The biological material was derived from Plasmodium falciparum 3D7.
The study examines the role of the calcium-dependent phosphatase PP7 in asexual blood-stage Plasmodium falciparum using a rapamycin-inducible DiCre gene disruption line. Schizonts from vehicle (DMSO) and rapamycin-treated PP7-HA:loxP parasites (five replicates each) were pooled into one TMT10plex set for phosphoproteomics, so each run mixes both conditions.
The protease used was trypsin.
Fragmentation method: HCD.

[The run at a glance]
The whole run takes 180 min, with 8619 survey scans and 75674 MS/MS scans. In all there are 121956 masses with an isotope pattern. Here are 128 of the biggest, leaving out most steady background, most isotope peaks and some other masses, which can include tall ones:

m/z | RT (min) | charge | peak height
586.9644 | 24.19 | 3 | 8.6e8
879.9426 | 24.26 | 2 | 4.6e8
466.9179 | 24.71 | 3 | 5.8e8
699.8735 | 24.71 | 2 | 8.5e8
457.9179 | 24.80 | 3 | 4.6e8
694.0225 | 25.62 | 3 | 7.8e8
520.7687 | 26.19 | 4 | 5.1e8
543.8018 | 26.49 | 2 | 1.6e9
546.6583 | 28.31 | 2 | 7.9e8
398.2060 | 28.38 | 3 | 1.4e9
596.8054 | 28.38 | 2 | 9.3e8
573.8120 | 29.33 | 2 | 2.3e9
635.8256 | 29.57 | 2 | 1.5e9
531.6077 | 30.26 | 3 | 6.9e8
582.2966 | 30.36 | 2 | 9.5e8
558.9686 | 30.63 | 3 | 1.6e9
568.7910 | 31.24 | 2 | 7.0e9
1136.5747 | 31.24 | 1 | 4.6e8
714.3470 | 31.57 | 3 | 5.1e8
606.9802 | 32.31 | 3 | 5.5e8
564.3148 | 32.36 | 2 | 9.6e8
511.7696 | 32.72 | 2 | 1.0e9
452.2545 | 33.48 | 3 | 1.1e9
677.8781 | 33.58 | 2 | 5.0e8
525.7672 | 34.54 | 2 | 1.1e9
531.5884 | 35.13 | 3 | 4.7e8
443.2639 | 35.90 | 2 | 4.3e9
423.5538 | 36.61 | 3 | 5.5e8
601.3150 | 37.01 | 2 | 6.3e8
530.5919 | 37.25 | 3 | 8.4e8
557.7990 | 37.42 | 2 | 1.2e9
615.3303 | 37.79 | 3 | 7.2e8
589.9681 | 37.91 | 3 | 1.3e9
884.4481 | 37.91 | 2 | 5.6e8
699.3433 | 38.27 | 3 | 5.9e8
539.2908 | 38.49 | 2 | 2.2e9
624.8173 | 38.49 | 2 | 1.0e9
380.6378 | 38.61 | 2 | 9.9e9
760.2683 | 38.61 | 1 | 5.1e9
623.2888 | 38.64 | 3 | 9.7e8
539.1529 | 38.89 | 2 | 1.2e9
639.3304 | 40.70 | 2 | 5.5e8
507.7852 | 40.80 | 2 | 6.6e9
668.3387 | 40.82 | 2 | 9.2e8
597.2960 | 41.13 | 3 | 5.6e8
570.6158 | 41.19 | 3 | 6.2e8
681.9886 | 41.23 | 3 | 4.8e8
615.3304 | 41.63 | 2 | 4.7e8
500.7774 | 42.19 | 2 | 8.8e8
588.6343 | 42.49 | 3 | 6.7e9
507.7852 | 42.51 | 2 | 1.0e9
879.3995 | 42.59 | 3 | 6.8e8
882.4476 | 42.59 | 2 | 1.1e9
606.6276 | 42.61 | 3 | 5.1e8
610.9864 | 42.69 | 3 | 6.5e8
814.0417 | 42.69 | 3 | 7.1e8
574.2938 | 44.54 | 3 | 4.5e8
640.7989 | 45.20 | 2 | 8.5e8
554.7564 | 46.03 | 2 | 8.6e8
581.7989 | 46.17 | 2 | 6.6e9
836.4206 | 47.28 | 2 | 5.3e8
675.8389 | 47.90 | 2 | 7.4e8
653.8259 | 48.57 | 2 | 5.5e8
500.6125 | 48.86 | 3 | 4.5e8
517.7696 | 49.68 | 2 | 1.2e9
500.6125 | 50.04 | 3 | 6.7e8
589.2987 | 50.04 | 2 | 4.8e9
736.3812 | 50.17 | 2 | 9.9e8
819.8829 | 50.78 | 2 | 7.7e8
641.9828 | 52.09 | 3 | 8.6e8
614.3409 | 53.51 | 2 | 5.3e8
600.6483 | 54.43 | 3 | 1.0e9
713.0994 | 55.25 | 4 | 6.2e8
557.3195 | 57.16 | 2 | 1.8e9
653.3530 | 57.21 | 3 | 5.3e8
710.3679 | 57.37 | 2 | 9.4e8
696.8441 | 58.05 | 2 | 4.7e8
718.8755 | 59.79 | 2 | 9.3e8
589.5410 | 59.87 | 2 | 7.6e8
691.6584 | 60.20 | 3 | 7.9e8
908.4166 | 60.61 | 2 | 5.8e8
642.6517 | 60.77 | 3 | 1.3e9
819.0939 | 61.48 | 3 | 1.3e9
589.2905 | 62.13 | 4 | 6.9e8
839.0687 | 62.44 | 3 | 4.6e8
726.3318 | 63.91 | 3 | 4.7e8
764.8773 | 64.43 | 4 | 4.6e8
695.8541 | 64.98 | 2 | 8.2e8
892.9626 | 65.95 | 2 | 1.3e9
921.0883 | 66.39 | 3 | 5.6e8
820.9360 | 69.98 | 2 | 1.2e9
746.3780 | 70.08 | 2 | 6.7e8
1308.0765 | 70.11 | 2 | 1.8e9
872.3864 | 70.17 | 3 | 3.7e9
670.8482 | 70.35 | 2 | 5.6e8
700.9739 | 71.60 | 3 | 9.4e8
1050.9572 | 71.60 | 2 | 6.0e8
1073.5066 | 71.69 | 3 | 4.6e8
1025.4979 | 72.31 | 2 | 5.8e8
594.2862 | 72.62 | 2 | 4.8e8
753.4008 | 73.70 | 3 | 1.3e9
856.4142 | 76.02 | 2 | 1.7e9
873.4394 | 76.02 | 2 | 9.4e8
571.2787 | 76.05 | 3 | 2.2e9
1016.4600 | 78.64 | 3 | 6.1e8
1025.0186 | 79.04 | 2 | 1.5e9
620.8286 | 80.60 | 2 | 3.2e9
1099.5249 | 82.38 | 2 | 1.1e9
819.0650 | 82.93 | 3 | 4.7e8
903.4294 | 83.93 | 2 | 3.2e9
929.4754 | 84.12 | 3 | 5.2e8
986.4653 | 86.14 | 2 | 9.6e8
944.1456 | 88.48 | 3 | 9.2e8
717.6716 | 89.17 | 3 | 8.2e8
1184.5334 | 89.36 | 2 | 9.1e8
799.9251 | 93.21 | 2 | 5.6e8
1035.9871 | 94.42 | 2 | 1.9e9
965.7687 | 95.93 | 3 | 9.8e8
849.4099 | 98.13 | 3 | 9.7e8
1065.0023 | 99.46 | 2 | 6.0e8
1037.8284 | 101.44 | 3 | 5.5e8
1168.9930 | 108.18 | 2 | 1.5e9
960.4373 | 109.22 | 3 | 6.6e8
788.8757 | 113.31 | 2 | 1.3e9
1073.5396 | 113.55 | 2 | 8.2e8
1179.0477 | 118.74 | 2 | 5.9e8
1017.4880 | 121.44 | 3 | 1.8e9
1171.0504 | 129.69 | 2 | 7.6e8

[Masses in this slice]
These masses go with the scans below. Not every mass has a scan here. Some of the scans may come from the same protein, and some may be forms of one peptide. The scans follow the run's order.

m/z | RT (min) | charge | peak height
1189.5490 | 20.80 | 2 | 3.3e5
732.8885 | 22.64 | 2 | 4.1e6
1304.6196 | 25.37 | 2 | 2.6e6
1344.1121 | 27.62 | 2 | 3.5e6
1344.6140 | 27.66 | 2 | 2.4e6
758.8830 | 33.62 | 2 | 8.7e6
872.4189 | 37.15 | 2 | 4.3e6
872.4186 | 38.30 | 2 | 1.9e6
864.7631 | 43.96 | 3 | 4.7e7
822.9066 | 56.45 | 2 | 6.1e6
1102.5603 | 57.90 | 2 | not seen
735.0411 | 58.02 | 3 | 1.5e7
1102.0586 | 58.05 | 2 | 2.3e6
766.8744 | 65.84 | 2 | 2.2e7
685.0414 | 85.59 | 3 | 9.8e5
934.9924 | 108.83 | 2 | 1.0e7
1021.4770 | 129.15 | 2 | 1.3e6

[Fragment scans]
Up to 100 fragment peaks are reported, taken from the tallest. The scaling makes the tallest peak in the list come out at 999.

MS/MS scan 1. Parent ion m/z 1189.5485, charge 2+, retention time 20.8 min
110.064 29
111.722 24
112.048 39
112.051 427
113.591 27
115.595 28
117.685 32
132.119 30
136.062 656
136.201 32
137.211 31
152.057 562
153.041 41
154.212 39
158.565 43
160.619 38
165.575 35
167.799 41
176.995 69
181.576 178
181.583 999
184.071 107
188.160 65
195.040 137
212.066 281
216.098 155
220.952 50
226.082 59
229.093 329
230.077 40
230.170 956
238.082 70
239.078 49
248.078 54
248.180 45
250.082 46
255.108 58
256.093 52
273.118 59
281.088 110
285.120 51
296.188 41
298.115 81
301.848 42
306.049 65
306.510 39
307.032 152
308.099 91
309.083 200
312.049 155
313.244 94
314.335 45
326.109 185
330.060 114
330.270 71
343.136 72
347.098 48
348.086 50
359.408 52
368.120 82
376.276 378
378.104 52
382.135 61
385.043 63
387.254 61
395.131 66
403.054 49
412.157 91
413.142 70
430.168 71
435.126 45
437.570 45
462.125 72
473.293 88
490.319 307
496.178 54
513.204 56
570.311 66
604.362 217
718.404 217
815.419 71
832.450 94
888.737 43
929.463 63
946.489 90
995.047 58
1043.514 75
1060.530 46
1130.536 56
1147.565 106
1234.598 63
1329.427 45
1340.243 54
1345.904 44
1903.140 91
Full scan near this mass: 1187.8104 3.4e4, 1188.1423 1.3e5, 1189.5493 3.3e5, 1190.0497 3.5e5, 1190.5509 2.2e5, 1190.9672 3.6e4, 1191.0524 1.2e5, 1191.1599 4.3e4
Candidates:
1) NNNSTNTGINNSSNNNNNNK(tmt) (0.99)
Source protein: PRE-binding protein (PF3D7_1011800, Q8IJS7)
Peak annotations:
212.066,b(2)-NH3
229.093,b(2)
230.170,cleaved tag
255.108,int(NTG-H2O)
273.118,int(NTG)
326.109,b(3)-NH3
343.136,b(3)
376.276,y(1)
412.157,b(4)-H2O
413.142,b(4)-NH3
430.168,b(4)
473.293,y(2)-NH3
490.319,y(2)
513.204,b(5)-H2O
604.362,y(3)
718.404,y(4)
815.419,y(5)-NH3
832.450,y(5)
929.463,y(6)-NH3
946.489,y(6)
1043.514,y(7)-NH3
1060.530,y(7)
1130.536,y(8)-NH3
1147.565,y(8)
1234.598,y(9)

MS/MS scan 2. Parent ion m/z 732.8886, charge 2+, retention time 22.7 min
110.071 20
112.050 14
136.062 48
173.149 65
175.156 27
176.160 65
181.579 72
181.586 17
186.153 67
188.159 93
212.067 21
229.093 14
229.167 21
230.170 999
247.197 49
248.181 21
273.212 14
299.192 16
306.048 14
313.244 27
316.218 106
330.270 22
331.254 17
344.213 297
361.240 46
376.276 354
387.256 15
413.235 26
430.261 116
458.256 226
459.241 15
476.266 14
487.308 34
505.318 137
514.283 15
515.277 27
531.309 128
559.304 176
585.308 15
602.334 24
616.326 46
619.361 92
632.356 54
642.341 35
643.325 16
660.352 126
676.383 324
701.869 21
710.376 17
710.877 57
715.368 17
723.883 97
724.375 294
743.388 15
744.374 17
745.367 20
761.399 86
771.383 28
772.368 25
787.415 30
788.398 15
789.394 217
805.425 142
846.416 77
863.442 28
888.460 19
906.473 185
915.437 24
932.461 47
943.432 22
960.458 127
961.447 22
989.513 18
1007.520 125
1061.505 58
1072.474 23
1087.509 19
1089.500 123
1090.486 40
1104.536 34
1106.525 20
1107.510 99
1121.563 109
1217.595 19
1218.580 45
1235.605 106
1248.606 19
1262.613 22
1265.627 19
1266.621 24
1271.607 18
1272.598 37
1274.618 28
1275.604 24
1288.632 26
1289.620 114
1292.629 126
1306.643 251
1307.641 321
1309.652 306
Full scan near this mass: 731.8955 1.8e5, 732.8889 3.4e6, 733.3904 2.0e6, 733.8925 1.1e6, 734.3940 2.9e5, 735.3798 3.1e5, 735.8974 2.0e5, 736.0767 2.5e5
Candidates:
1) (tmt)-NNTTEGNEK(tmt) (0.99)
Source protein: PRE-binding protein (PF3D7_1011800, Q8IJS7)
Peak annotations:
230.170,cleaved tag
316.218,a(1)
344.213,b(1)
376.276,y(1)
430.261,a(2)
458.256,b(2)
487.308,y(2)-H2O
505.318,y(2)
531.309,a(3)
559.304,b(3)
602.334,y(3)-NH3
619.361,y(3)
632.356,a(4)
642.341,b(4)-H2O
643.325,b(4)-NH3
660.352,b(4)
676.383,y(4)
723.883,precursor-H2O^2
724.375,precursor-NH3^2
761.399,a(5)
771.383,b(5)-H2O
772.368,b(5)-NH3
787.415,y(5)-H2O
788.398,y(5)-NH3
789.394,b(5)
805.425,y(5)
846.416,b(6)
888.460,y(6)-H2O
906.473,y(6)
932.461,a(7)
943.432,b(7)-NH3
960.458,b(7)
989.513,y(7)-H2O
1007.520,y(7)
1061.505,a(8)
1072.474,b(8)-NH3
1089.500,b(8)
1104.536,y(8)-NH3
1121.563,y(8)

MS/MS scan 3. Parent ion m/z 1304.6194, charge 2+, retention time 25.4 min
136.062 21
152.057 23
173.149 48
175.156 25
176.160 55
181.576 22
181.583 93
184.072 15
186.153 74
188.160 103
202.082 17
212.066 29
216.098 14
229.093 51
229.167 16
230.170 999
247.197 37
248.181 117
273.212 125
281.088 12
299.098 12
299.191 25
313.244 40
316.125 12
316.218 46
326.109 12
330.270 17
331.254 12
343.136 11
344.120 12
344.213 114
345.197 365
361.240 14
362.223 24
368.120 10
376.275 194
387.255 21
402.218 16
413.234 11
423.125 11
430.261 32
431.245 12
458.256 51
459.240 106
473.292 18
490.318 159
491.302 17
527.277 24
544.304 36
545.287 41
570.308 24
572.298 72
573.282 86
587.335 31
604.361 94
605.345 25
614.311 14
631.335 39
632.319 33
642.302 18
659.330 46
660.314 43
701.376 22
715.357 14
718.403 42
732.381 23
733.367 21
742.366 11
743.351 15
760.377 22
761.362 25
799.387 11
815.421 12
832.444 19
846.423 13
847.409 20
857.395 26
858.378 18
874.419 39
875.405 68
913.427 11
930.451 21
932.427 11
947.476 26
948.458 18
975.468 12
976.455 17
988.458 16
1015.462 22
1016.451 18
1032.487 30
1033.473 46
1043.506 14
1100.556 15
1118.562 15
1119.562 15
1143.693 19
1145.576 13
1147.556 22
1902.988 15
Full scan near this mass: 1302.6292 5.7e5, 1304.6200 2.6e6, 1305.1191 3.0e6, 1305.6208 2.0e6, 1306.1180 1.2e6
Relative to scan 1, this peptide measures about 230.14 Da heavier. Shared peaks include scan 1's y(1), y(2), y(3), y(4), y(5) and y(8).
Candidates:
1) (tmt)-NNNSTN(deam)TGINNSSNNNNNNK(tmt) (0.65)
2) (tmt)-NN(deam)NSTNTGINNSSNNNNNNK(tmt) (0.10)
3) (tmt)-NNN(deam)STNTGINNSSNNNNNNK(tmt) (0.10)
4) (tmt)-N(deam)NNSTNTGINNSSNNNNNNK(tmt) (0.05)
Source protein: PRE-binding protein (PF3D7_1011800, Q8IJS7)
Peak annotations, assuming the first:
230.170,cleaved tag
316.125,int(NNS)
316.218,a(1)
343.136,int(NNN)
344.213,b(1)
376.275,y(1)
430.261,a(2)
458.256,b(2)
473.292,y(2)-NH3
490.318,y(2)
544.304,a(3)
572.298,b(3)
587.335,y(3)-NH3
604.361,y(3)
631.335,a(4)
642.302,b(4)-NH3
659.330,b(4)
701.376,y(4)-NH3
718.403,y(4)
732.381,a(5)
742.366,b(5)-H2O
743.351,b(5)-NH3
760.377,b(5)
815.421,y(5)-NH3
832.444,y(5)
847.409,a(6)
857.395,b(6)-H2O
858.378,b(6)-NH3
875.405,b(6)
948.458,a(7)
976.455,b(7)
1015.462,b(8)-H2O
1016.451,b(8)-NH3
1033.473,b(8)
1043.506,y(7)-NH3
1147.556,y(8)

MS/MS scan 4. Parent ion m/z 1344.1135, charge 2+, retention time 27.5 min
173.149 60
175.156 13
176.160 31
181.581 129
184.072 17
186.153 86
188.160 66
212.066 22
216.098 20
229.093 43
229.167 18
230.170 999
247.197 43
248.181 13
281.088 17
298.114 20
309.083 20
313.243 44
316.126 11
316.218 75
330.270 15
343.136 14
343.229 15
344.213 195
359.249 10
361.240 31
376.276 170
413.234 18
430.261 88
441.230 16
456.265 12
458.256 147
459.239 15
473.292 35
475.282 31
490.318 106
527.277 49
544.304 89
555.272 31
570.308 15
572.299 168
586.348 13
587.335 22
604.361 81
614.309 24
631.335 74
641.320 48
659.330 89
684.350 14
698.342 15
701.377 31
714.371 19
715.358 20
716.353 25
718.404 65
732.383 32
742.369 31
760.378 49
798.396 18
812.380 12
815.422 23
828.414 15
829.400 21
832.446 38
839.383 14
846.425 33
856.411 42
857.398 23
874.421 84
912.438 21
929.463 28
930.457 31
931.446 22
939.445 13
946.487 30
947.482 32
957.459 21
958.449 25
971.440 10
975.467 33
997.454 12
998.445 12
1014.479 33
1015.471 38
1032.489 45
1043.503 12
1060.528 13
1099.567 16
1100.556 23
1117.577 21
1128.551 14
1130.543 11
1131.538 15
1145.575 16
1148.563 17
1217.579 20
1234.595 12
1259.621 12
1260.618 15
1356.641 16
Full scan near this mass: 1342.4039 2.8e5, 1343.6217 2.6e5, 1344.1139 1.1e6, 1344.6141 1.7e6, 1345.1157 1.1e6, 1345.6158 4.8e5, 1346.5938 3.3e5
Against scan 1, this peptide measures about 309.13 Da heavier. Shared peaks include scan 1's y(1), y(2), y(3), y(4), y(5), y(6) and y(7).
Candidates:
1) (tmt)-NNNSTNTGINNS(ph)SNNNNNNK(tmt) (0.60)
2) (tmt)-NNNSTNTGINNSS(ph)NNNNNNK(tmt) (0.40)
Source protein: PRE-binding protein (PF3D7_1011800, Q8IJS7)
Peak annotations, assuming the first:
216.098,int(TN)
229.093,int(NN)
230.170,cleaved tag
298.114,int(NNS-H2O)
316.126,int(NNS)
316.218,a(1)
343.136,int(NNN)
344.213,b(1)
359.249,y(1)-NH3
376.276,y(1)
430.261,a(2)
441.230,b(2)-NH3
458.256,b(2)
473.292,y(2)-NH3
490.318,y(2)
544.304,a(3)
555.272,b(3)-NH3
572.299,b(3)
586.348,y(3)-H2O
587.335,y(3)-NH3
604.361,y(3)
631.335,a(4)
641.320,b(4)-H2O
659.330,b(4)
701.377,y(4)-NH3
718.404,y(4)
732.383,a(5)
742.369,b(5)-H2O
760.378,b(5)
815.422,y(5)-NH3
832.446,y(5)
846.425,a(6)
856.411,b(6)-H2O
857.398,b(6)-NH3
874.421,b(6)
929.463,y(6)-NH3
946.487,y(6)
957.459,b(7)-H2O
958.449,b(7)-NH3
975.467,b(7)
1014.479,b(8)-H2O
1015.471,b(8)-NH3
1032.489,b(8)
1043.503,y(7)-NH3
1060.528,y(7)
1117.577,a(9)
1128.551,b(9)-NH3
1130.543,y(8)-NH3
1131.538,y(8)-NH3+i
1145.575,b(9)
1259.621,b(10)
1260.618,b(10)+i
1356.641,b(11)-NH3

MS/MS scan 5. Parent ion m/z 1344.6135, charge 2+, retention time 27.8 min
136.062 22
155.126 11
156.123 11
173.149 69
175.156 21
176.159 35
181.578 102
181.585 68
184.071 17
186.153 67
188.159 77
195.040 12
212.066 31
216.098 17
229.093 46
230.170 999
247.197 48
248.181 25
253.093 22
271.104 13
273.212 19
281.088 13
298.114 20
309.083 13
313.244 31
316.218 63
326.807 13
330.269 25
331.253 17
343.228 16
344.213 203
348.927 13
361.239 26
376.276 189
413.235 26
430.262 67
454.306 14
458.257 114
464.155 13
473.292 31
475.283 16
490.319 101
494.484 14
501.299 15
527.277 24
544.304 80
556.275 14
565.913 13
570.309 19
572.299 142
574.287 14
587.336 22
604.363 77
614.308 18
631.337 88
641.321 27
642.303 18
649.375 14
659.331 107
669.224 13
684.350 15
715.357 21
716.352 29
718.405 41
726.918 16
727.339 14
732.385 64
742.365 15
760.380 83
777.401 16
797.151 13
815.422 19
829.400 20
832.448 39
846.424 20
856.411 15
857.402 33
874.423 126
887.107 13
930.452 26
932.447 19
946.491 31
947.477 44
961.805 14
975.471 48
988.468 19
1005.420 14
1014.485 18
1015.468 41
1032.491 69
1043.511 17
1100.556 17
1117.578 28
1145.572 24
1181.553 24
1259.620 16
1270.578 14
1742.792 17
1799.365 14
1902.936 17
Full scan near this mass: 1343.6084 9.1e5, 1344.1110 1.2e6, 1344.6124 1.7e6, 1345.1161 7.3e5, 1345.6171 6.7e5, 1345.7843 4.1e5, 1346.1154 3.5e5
Candidates:
1) (tmt)-NNNSTNTGINNS(ph)SNNNNNNK(tmt) with an M+1 precursor (0.55)
2) (tmt)-NNNSTNTGINNSS(ph)NNNNNNK(tmt) with an M+1 precursor (0.45)
Source protein: PRE-binding protein (PF3D7_1011800, Q8IJS7)
Peak annotations, assuming the first:
216.098,int(TN)
229.093,int(NN)
230.170,cleaved tag
316.218,a(1)
344.213,b(1)
376.276,y(1)
430.262,a(2)
458.257,b(2)
473.292,y(2)-NH3
490.319,y(2)
544.304,a(3)
572.299,b(3)
587.336,y(3)-NH3
604.363,y(3)
631.337,a(4)
641.321,b(4)-H2O
642.303,b(4)-NH3
659.331,b(4)
718.405,y(4)
732.385,a(5)
742.365,b(5)-H2O
760.380,b(5)
815.422,y(5)-NH3
832.448,y(5)
846.424,a(6)
856.411,b(6)-H2O
857.402,b(6)-NH3
874.423,b(6)
946.491,y(6)
947.477,a(7)
975.471,b(7)
1014.485,b(8)-H2O
1015.468,b(8)-NH3
1032.491,b(8)
1043.511,y(7)-NH3
1117.578,a(9)
1145.572,b(9)
1259.620,b(10)

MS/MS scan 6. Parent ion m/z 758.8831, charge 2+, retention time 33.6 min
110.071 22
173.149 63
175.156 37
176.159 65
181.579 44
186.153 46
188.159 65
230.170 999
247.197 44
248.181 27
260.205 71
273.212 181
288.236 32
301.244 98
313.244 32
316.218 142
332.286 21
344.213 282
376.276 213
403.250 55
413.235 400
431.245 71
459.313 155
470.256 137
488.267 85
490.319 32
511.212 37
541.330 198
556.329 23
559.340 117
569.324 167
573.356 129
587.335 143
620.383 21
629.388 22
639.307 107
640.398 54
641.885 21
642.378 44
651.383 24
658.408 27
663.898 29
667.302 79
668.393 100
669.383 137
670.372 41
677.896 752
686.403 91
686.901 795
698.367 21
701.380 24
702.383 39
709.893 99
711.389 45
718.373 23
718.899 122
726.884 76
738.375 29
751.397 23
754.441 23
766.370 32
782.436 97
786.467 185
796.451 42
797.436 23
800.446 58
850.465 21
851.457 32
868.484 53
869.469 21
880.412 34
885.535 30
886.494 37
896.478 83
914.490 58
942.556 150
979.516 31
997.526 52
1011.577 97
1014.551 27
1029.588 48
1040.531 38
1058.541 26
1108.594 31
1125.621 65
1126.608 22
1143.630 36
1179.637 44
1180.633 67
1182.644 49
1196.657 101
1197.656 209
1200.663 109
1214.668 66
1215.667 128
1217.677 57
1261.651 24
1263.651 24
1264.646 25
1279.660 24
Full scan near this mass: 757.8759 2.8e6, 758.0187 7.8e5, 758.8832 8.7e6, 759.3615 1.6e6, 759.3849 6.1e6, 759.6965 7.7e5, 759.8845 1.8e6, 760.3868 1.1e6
Candidates:
1) (tmt)-NS(ph)GVVNNM(ox)K(tmt) (0.99)
Source protein: PRE-binding protein (PF3D7_1011800, Q8IJS7)
Peak annotations:
230.170,cleaved tag
316.218,a(1)
344.213,b(1)
376.276,y(1)
413.235,b(2)-H3PO4
459.313,y(2)-CH4SO
470.256,b(3)-H3PO4
511.212,b(2)
569.324,b(4)-H3PO4
573.356,y(3)-CH4SO
639.307,a(4)
667.302,b(4)
668.393,b(5)-H3PO4
709.893,precursor-H3PO4^2
726.884,precursor-CH4SO^2
738.375,a(5)
751.397,y(4)
766.370,b(5)
782.436,b(6)-H3PO4
786.467,y(5)-CH4SO
850.465,y(5)
880.412,b(6)
885.535,y(6)-CH4SO
896.478,b(7)-H3PO4
942.556,y(7)-CH4SO

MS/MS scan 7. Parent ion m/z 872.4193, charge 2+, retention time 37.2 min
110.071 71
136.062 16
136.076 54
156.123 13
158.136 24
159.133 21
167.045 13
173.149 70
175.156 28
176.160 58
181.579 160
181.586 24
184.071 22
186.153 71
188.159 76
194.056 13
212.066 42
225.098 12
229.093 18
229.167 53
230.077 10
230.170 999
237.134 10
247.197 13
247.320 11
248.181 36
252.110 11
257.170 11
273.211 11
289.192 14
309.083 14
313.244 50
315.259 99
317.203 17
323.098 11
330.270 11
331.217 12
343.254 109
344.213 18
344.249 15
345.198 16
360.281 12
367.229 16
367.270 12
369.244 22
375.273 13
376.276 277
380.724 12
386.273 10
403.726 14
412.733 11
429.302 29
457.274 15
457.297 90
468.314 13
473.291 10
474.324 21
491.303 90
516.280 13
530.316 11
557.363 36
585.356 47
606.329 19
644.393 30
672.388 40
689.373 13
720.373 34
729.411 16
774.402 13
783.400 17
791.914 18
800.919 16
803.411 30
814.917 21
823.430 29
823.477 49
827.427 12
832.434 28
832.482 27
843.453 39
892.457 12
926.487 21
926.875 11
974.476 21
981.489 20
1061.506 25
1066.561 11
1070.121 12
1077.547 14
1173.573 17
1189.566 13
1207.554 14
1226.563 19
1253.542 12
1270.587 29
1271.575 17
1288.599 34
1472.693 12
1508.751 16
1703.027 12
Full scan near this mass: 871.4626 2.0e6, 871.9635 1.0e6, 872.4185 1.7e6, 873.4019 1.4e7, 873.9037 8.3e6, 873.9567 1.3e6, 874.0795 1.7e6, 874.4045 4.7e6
Candidates:
1) (tmt)-INQSGNT(ph)NDDK(tmt) (0.99)
Source protein: PRE-binding protein (PF3D7_1011800, Q8IJS7)
Peak annotations:
230.170,cleaved tag
315.259,a(1)
343.254,b(1)
376.276,y(1)
429.302,a(2)
457.297,b(2)
473.291,y(2)-H2O
491.303,y(2)
557.363,a(3)
585.356,b(3)
606.329,y(3)
644.393,a(4)
672.388,b(4)
720.373,y(4)
729.411,b(5)
803.411,y(5)-H3PO4
823.430,precursor-H3PO4^2
843.453,b(6)
926.487,b(7)-H3PO4
974.476,y(7)-H3PO4
1061.506,y(8)-H3PO4
1189.566,y(9)-H3PO4
1253.542,b(9)
1270.587,b(10)-H3PO4

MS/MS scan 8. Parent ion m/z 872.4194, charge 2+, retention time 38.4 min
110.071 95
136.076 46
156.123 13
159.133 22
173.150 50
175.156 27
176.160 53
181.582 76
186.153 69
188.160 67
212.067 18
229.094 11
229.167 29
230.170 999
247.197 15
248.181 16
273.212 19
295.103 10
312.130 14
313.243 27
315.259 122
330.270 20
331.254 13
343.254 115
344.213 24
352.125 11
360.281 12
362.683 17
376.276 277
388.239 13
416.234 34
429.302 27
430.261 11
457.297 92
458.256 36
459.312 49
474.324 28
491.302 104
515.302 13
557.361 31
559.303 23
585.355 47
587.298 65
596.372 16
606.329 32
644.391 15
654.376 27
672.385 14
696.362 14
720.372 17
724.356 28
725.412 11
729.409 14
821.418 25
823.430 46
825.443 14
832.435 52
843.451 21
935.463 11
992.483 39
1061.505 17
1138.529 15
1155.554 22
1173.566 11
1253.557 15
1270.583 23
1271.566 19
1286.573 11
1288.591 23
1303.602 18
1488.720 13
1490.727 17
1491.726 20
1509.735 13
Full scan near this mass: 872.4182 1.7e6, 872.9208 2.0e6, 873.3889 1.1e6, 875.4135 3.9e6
The same precursor as scan 7. A modification may sit on another residue here, which would move the fragments between the two sites. The peaks in common include that scan's b(1), b(2), b(3), y(1), y(2), y(3) and y(4).
Candidates:
1) (tmt)-INQS(ph)GNTNDDK(tmt) (0.90)
2) (tmt)-INQSGNT(ph)NDDK(tmt) (0.05)
Source protein: PRE-binding protein (PF3D7_1011800, Q8IJS7)
Peak annotations, assuming the first:
230.170,cleaved tag
315.259,a(1)
343.254,b(1)
376.276,y(1)
429.302,a(2)
457.297,b(2)
491.302,y(2)
557.361,a(3)
585.355,b(3)
606.329,y(3)
654.376,b(4)-H3PO4
720.372,y(4)
821.418,y(5)
823.430,precursor-H3PO4^2
825.443,b(6)-H3PO4
935.463,y(6)
992.483,y(7)
1061.505,y(8)-H3PO4
1155.554,b(9)-H3PO4
1270.583,b(10)-H3PO4
1303.602,y(10)-H3PO4

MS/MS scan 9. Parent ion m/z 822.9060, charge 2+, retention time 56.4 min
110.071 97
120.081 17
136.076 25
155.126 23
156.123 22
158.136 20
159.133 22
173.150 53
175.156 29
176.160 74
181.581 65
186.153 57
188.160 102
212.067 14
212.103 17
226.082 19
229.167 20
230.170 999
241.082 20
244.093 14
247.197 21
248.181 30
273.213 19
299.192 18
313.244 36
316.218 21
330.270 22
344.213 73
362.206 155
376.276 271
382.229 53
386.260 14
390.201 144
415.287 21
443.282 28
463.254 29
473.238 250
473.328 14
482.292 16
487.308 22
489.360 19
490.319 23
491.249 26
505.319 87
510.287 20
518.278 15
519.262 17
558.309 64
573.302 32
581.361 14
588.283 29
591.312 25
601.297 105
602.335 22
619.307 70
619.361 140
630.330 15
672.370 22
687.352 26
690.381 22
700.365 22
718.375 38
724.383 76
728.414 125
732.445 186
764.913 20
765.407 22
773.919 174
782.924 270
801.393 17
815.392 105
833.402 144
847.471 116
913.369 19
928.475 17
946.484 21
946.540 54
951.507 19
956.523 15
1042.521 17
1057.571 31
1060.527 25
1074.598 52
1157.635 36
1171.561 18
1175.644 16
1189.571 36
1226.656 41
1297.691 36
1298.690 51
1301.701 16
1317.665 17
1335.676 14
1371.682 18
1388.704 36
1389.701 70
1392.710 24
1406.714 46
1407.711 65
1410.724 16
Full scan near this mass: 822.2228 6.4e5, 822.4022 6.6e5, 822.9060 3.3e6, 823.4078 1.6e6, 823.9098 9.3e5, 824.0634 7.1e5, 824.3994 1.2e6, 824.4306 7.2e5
Candidates:
1) (tmt)-C(cam)T(ph)QVDINEK(tmt) (0.99)
Source protein: PRE-binding protein (PF3D7_1011800, Q8IJS7)
Peak annotations:
230.170,cleaved tag
362.206,a(1)
376.276,y(1)
390.201,b(1)
473.238,b(2)-H3PO4
487.308,y(2)-H2O
505.319,y(2)
601.297,b(3)-H3PO4
602.335,y(3)-NH3
619.307,y(8)-H2O^2
619.361,y(3)
700.365,b(4)-H3PO4
732.445,y(4)
773.919,precursor-H3PO4^2
815.392,b(5)-H3PO4
847.471,y(5)
913.369,b(5)
928.475,b(6)-H3PO4
946.540,y(6)
1042.521,b(7)-H3PO4
1057.571,y(7)-NH3
1074.598,y(7)
1157.635,y(8)-H3PO4
1171.561,b(8)-H3PO4

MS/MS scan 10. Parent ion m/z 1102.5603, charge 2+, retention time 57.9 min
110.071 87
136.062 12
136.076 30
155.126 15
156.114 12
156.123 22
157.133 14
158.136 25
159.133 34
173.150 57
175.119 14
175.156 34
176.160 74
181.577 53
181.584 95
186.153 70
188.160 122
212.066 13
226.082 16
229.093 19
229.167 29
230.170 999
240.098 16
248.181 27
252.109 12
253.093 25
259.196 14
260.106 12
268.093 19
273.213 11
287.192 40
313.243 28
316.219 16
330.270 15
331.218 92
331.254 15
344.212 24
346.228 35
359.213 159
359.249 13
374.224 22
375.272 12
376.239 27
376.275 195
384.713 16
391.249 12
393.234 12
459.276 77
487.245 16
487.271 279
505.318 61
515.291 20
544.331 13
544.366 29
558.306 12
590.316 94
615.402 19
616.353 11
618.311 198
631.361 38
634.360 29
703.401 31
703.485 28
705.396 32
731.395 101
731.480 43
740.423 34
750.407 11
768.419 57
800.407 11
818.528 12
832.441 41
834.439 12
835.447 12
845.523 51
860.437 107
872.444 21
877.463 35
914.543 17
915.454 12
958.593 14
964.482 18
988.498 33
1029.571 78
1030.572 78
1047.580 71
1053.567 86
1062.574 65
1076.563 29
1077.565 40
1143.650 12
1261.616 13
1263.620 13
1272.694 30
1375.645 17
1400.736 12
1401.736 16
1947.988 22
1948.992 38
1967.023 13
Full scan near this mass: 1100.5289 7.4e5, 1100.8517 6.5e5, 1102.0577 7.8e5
Candidates:
1) (tmt)-GSK(tmt)NS(ph)DIEEAEEK(tmt) with an M+1 precursor (0.99)
Source protein: PRE-binding protein (PF3D7_1011800, Q8IJS7)
Peak annotations:
230.170,cleaved tag
259.196,a(1)
287.192,b(1)
346.228,a(2)
359.249,y(1)-NH3
374.224,b(2)
376.275,y(1)
505.318,y(2)
515.291,b(6)-H3PO4^2
616.353,y(3)-H2O
634.360,y(3)
703.485,a(3)
705.396,y(4)
731.480,b(3)
834.439,y(5)
835.447,y(5)+i
845.523,b(4)
914.543,b(5)-H3PO4
915.454,y(11)^2
1029.571,b(6)-H3PO4
1030.572,b(6)-H3PO4+i
1076.563,y(7)
1077.565,y(7)+i
1400.736,b(9)-H3PO4
1401.736,b(9)-H3PO4+i

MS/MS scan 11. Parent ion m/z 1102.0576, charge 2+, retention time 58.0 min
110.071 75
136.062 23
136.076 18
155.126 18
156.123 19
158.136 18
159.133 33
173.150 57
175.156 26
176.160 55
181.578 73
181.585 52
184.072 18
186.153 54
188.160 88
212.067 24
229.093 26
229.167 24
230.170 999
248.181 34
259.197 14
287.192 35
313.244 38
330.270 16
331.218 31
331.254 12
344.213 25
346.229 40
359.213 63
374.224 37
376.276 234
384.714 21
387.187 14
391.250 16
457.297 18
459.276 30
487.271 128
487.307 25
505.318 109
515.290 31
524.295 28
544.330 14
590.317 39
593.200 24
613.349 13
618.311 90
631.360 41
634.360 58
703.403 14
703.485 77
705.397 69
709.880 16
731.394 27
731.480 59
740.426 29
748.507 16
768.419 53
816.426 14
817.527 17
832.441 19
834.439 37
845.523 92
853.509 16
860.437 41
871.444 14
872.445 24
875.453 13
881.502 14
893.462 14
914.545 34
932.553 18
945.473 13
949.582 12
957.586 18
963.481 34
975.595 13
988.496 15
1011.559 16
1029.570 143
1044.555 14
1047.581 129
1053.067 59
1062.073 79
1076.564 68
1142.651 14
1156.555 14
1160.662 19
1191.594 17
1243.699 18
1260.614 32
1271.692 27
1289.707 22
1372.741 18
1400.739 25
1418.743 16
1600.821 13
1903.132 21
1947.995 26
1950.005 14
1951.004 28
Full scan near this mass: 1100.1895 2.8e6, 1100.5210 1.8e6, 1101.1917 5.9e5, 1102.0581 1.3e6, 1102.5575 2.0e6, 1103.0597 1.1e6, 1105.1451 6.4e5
Candidates:
1) (tmt)-GSK(tmt)NS(ph)DIEEAEEK(tmt) (0.99)
Source protein: PRE-binding protein (PF3D7_1011800, Q8IJS7)
Peak annotations:
230.170,cleaved tag
259.197,a(1)
287.192,b(1)
346.229,a(2)
374.224,b(2)
376.276,y(1)
487.307,y(2)-H2O
505.318,y(2)
515.290,b(6)-H3PO4^2
634.360,y(3)
703.485,a(3)
705.397,y(4)
731.480,b(3)
816.426,y(5)-H2O
817.527,a(4)
834.439,y(5)
845.523,b(4)
914.545,b(5)-H3PO4
945.473,y(6)-H2O
963.481,y(6)
1029.570,b(6)-H3PO4
1053.067,precursor-H3PO4^2
1076.564,y(7)
1142.651,b(7)-H3PO4
1191.594,y(8)
1260.614,y(9)-H3PO4
1271.692,b(8)-H3PO4
1400.739,b(9)-H3PO4
1600.821,b(11)-H3PO4

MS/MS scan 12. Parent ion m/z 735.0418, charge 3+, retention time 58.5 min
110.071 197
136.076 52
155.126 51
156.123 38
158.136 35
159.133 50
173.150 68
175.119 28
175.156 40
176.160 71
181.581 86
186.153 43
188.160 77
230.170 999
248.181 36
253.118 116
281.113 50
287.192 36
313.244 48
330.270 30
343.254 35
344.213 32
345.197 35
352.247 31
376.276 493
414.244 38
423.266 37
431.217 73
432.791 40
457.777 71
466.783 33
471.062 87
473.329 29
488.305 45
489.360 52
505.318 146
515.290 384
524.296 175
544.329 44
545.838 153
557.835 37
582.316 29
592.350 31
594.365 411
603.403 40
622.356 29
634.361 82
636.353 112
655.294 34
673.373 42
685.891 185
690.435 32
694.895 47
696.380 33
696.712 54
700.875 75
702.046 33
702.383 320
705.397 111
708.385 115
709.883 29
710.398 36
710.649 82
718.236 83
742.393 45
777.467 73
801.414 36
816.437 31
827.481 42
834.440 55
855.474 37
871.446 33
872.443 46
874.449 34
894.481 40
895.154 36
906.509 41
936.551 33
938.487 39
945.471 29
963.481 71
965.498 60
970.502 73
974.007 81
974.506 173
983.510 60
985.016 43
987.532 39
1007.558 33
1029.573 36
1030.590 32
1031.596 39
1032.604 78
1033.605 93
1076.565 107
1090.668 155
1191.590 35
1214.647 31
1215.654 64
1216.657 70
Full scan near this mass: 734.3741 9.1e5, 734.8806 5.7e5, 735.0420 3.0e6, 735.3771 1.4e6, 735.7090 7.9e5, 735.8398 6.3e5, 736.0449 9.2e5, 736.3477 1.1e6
The same neutral mass as scan 11, at another charge. The peaks in common include that scan's y(1), y(2), y(3), y(4), y(5), y(6), y(7) and y(8).
Candidates:
1) (tmt)-GSK(tmt)NS(ph)DIEEAEEK(tmt) (0.95)
2) (tmt)-GS(ph)K(tmt)NSDIEEAEEK(tmt) (0.05)
Source protein: PRE-binding protein (PF3D7_1011800, Q8IJS7)
Peak annotations, assuming the first:
230.170,cleaved tag
287.192,b(1)
376.276,y(1)
423.266,b(4)^2
457.777,b(5)-H3PO4^2
505.318,y(2)
515.290,b(6)-H3PO4^2
634.361,y(3)
636.353,b(8)-H3PO4^2
700.875,b(9)-H3PO4^2
702.383,precursor-H3PO4^3
705.397,y(4)
816.437,y(5)-H2O
834.440,y(5)
945.471,y(6)-H2O
963.481,y(6)
1029.573,b(6)-H3PO4
1076.565,y(7)
1191.590,y(8)

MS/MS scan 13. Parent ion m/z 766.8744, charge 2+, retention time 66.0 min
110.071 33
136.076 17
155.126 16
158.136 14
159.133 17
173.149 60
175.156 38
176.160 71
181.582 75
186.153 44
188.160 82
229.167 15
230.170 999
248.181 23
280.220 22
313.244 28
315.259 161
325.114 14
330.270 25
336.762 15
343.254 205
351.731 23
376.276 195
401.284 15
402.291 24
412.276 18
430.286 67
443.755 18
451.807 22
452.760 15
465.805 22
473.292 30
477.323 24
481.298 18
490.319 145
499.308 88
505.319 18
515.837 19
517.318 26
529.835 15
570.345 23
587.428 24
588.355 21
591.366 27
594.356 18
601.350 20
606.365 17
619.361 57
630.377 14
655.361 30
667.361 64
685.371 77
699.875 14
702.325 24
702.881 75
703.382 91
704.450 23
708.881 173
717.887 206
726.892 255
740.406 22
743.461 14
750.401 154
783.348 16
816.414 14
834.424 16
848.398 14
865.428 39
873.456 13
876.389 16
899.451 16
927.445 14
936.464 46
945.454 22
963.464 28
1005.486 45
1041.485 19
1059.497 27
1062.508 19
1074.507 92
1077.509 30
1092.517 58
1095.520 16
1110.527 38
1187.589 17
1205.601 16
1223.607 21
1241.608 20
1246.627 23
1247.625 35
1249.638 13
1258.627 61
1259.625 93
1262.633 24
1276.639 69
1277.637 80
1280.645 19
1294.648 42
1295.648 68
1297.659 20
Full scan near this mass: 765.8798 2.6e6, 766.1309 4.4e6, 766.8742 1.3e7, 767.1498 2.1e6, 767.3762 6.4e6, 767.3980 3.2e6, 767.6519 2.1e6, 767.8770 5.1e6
Candidates:
1) (tmt)-LSS(ph)ADMENK(tmt) (0.99)
Source protein: PRE-binding protein (PF3D7_1011800, Q8IJS7)
Peak annotations:
230.170,cleaved tag
315.259,a(1)
343.254,b(1)
376.276,y(1)
402.291,a(2)
412.276,b(2)-H2O
430.286,b(2)
473.292,y(2)-NH3
490.319,y(2)
499.308,b(3)-H3PO4
570.345,b(4)-H3PO4
601.350,y(3)-H2O
619.361,y(3)
685.371,b(5)-H3PO4
717.887,precursor-H3PO4^2
750.401,y(4)
783.348,b(5)
816.414,b(6)-H3PO4
848.398,y(5)-NH3
865.428,y(5)
936.464,y(6)
945.454,b(7)-H3PO4
1005.486,y(7)-H3PO4
1059.497,b(8)-H3PO4
1092.517,y(8)-H3PO4

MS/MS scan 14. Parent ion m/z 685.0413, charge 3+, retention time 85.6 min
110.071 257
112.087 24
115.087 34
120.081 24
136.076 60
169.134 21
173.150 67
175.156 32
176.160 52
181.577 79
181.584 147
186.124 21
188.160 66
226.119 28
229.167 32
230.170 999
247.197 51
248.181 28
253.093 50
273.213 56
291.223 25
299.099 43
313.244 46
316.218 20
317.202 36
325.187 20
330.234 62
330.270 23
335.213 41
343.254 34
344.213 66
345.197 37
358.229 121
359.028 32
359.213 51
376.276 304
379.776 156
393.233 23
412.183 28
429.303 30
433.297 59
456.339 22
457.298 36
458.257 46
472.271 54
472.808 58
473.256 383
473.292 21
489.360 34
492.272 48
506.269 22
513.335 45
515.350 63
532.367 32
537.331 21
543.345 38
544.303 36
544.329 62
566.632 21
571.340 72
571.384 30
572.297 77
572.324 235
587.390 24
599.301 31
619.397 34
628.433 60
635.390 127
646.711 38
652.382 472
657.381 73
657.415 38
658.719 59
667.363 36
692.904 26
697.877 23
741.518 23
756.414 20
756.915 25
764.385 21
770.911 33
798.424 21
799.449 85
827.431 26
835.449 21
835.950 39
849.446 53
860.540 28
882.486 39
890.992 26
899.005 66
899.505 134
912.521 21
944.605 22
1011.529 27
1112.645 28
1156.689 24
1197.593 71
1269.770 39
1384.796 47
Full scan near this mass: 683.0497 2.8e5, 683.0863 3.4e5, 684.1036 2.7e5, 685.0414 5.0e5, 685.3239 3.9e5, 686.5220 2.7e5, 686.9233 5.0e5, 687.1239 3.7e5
Candidates:
1) (tmt)-QNVDIT(ph)EADIIRK(tmt) (0.99)
Source protein: PRE-binding protein (PF3D7_1011800, Q8IJS7)
Peak annotations:
112.087,imm. R-NH3
230.170,cleaved tag
330.234,a(1)
358.229,b(1)
376.276,y(1)
379.776,y(4)^2
472.271,b(2)
472.808,y(6)^2
515.350,y(2)-NH3
537.331,y(7)^2
543.345,a(3)
571.340,b(3)
628.433,y(3)-NH3
635.390,y(9)-H3PO4^2
652.382,precursor-H3PO4^3
692.904,y(10)-H3PO4^2
741.518,y(4)-NH3
799.449,b(5)
882.486,b(6)-H3PO4
944.605,y(6)
1011.529,b(7)-H3PO4
1156.689,y(8)-H3PO4
1197.593,b(9)-H3PO4
1269.770,y(9)-H3PO4
1384.796,y(10)-H3PO4

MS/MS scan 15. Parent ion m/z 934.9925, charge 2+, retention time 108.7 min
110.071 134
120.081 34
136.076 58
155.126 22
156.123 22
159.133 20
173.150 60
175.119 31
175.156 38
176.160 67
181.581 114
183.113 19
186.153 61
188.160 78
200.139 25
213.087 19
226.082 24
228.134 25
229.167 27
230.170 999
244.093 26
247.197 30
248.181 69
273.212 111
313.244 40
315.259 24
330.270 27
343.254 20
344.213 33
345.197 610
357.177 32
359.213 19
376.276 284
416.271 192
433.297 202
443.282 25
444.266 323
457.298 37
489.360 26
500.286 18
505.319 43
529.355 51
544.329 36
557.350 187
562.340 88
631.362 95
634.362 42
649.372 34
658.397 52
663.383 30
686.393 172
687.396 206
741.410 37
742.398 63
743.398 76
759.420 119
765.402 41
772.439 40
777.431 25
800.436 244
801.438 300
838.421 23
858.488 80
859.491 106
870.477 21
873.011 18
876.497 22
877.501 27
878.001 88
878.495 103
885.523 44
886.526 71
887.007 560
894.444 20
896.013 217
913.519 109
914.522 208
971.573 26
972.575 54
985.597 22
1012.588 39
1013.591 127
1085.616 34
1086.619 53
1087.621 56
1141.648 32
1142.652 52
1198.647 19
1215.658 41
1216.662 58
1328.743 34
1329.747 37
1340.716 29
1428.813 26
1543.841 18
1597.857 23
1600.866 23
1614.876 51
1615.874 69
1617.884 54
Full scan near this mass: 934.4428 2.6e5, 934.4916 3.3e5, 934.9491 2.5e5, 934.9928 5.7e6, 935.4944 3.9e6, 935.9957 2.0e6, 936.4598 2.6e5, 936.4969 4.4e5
Candidates:
1) (tmt)-DVLENLVQS(ph)EGK(tmt) (0.99)
Source protein: PRE-binding protein (PF3D7_1011800, Q8IJS7)
Peak annotations:
230.170,cleaved tag
345.197,b(1)
357.177,int(LEN)
376.276,y(1)
416.271,a(2)
433.297,y(2)
444.266,b(2)
529.355,a(3)
544.329,y(3)-H2O
557.350,b(3)
562.340,y(3)
631.362,y(4)-H3PO4
658.397,a(4)
686.393,b(4)
759.420,y(5)-H3PO4
772.439,a(5)
800.436,b(5)
858.488,y(6)-H3PO4
885.523,a(6)
913.519,b(6)
971.573,y(7)-H3PO4
1012.588,b(7)
1085.616,y(8)-H3PO4

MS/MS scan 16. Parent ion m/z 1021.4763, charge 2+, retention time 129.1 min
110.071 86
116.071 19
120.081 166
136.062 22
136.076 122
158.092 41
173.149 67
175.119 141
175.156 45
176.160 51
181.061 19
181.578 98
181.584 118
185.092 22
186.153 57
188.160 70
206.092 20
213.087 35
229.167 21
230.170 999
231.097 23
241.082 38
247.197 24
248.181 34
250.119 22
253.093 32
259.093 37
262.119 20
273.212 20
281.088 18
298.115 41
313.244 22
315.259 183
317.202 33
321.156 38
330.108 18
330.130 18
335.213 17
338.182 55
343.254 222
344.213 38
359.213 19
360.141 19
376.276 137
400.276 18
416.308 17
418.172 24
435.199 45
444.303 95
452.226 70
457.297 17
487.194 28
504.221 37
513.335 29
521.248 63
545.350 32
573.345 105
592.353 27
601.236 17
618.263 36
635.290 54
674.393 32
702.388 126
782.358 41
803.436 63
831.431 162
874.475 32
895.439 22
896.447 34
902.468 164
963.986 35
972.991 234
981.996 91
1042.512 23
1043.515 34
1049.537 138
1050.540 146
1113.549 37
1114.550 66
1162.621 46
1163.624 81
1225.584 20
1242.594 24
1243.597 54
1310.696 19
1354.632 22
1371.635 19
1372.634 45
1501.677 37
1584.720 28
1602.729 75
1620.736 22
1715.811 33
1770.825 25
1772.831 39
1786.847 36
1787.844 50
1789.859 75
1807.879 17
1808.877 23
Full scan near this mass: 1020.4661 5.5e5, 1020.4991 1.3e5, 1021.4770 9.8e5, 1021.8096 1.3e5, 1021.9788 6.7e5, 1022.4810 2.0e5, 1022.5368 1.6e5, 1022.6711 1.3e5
Candidates:
1) (tmt)-LTEEEAFLFNS(ph)NYR (0.99)
Source protein: PRE-binding protein (PF3D7_1011800, Q8IJS7)
Peak annotations:
120.081,imm. F
136.076,imm. Y
158.092,y(1)-NH3
175.119,y(1)
230.170,cleaved tag
315.259,a(1)
321.156,y(2)-NH3
330.130,int(EEA)
338.182,y(2)
343.254,b(1)
360.141,int(TEE)
416.308,a(2)
435.199,y(3)-NH3
444.303,b(2)
452.226,y(3)
521.248,y(4)-H3PO4
545.350,a(3)
573.345,b(3)
635.290,y(5)-H3PO4
674.393,a(4)
702.388,b(4)
782.358,y(6)-H3PO4
803.436,a(5)
831.431,b(5)
874.475,a(6)
895.439,y(7)-H3PO4
902.468,b(6)
1042.512,y(8)-H3PO4
1049.537,b(7)
1050.540,b(7)+i
1113.549,y(9)-H3PO4
1162.621,b(8)
1242.594,y(10)-H3PO4
1371.635,y(11)-H3PO4

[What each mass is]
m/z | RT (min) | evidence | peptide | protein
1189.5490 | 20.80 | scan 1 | NNNSTNTGINNSSNNNNNNK(tmt) | PRE-binding protein (Q8IJS7)
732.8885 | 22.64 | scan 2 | (tmt)-NNTTEGNEK(tmt) | PRE-binding protein (Q8IJS7)
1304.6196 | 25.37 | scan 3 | (tmt)-NNNSTN(deam)TGINNSSNNNNNNK(tmt) (site uncertain) | PRE-binding protein (Q8IJS7)
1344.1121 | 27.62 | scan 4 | (tmt)-NNNSTNTGINNS(ph)SNNNNNNK(tmt) (site uncertain) | PRE-binding protein (Q8IJS7)
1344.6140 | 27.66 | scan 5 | (tmt)-NNNSTNTGINNS(ph)SNNNNNNK(tmt) with an M+1 precursor (site uncertain) | PRE-binding protein (Q8IJS7)
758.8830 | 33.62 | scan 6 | (tmt)-NS(ph)GVVNNM(ox)K(tmt) | PRE-binding protein (Q8IJS7)
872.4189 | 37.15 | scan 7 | (tmt)-INQSGNT(ph)NDDK(tmt) | PRE-binding protein (Q8IJS7)
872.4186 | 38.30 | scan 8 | (tmt)-INQS(ph)GNTNDDK(tmt) (site uncertain) | PRE-binding protein (Q8IJS7)
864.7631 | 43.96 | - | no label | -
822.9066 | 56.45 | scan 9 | (tmt)-C(cam)T(ph)QVDINEK(tmt) | PRE-binding protein (Q8IJS7)
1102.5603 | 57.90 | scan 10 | (tmt)-GSK(tmt)NS(ph)DIEEAEEK(tmt) with an M+1 precursor | PRE-binding protein (Q8IJS7)
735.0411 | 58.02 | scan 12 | (tmt)-GSK(tmt)NS(ph)DIEEAEEK(tmt) (site uncertain) | PRE-binding protein (Q8IJS7)
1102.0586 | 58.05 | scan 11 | (tmt)-GSK(tmt)NS(ph)DIEEAEEK(tmt) | PRE-binding protein (Q8IJS7)
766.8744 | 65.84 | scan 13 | (tmt)-LSS(ph)ADMENK(tmt) | PRE-binding protein (Q8IJS7)
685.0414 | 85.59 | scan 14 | (tmt)-QNVDIT(ph)EADIIRK(tmt) | PRE-binding protein (Q8IJS7)
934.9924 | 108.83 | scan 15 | (tmt)-DVLENLVQS(ph)EGK(tmt) | PRE-binding protein (Q8IJS7)
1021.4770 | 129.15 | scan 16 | (tmt)-LTEEEAFLFNS(ph)NYR | PRE-binding protein (Q8IJS7)

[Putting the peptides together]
- Scans 1, 2, 3, 4, 5, 6, 7, 8, 9, 10, 11, 12, 13, 14, 15 and 16: 10 peptides of PRE-binding protein (PF3D7_1011800, Q8IJS7). These scans cover residues 19-27, 130-140, 146-154, 181-200, 318-326, 417-429, 643-655, 736-749, 796-804 and 851-862 of its 1139 residues.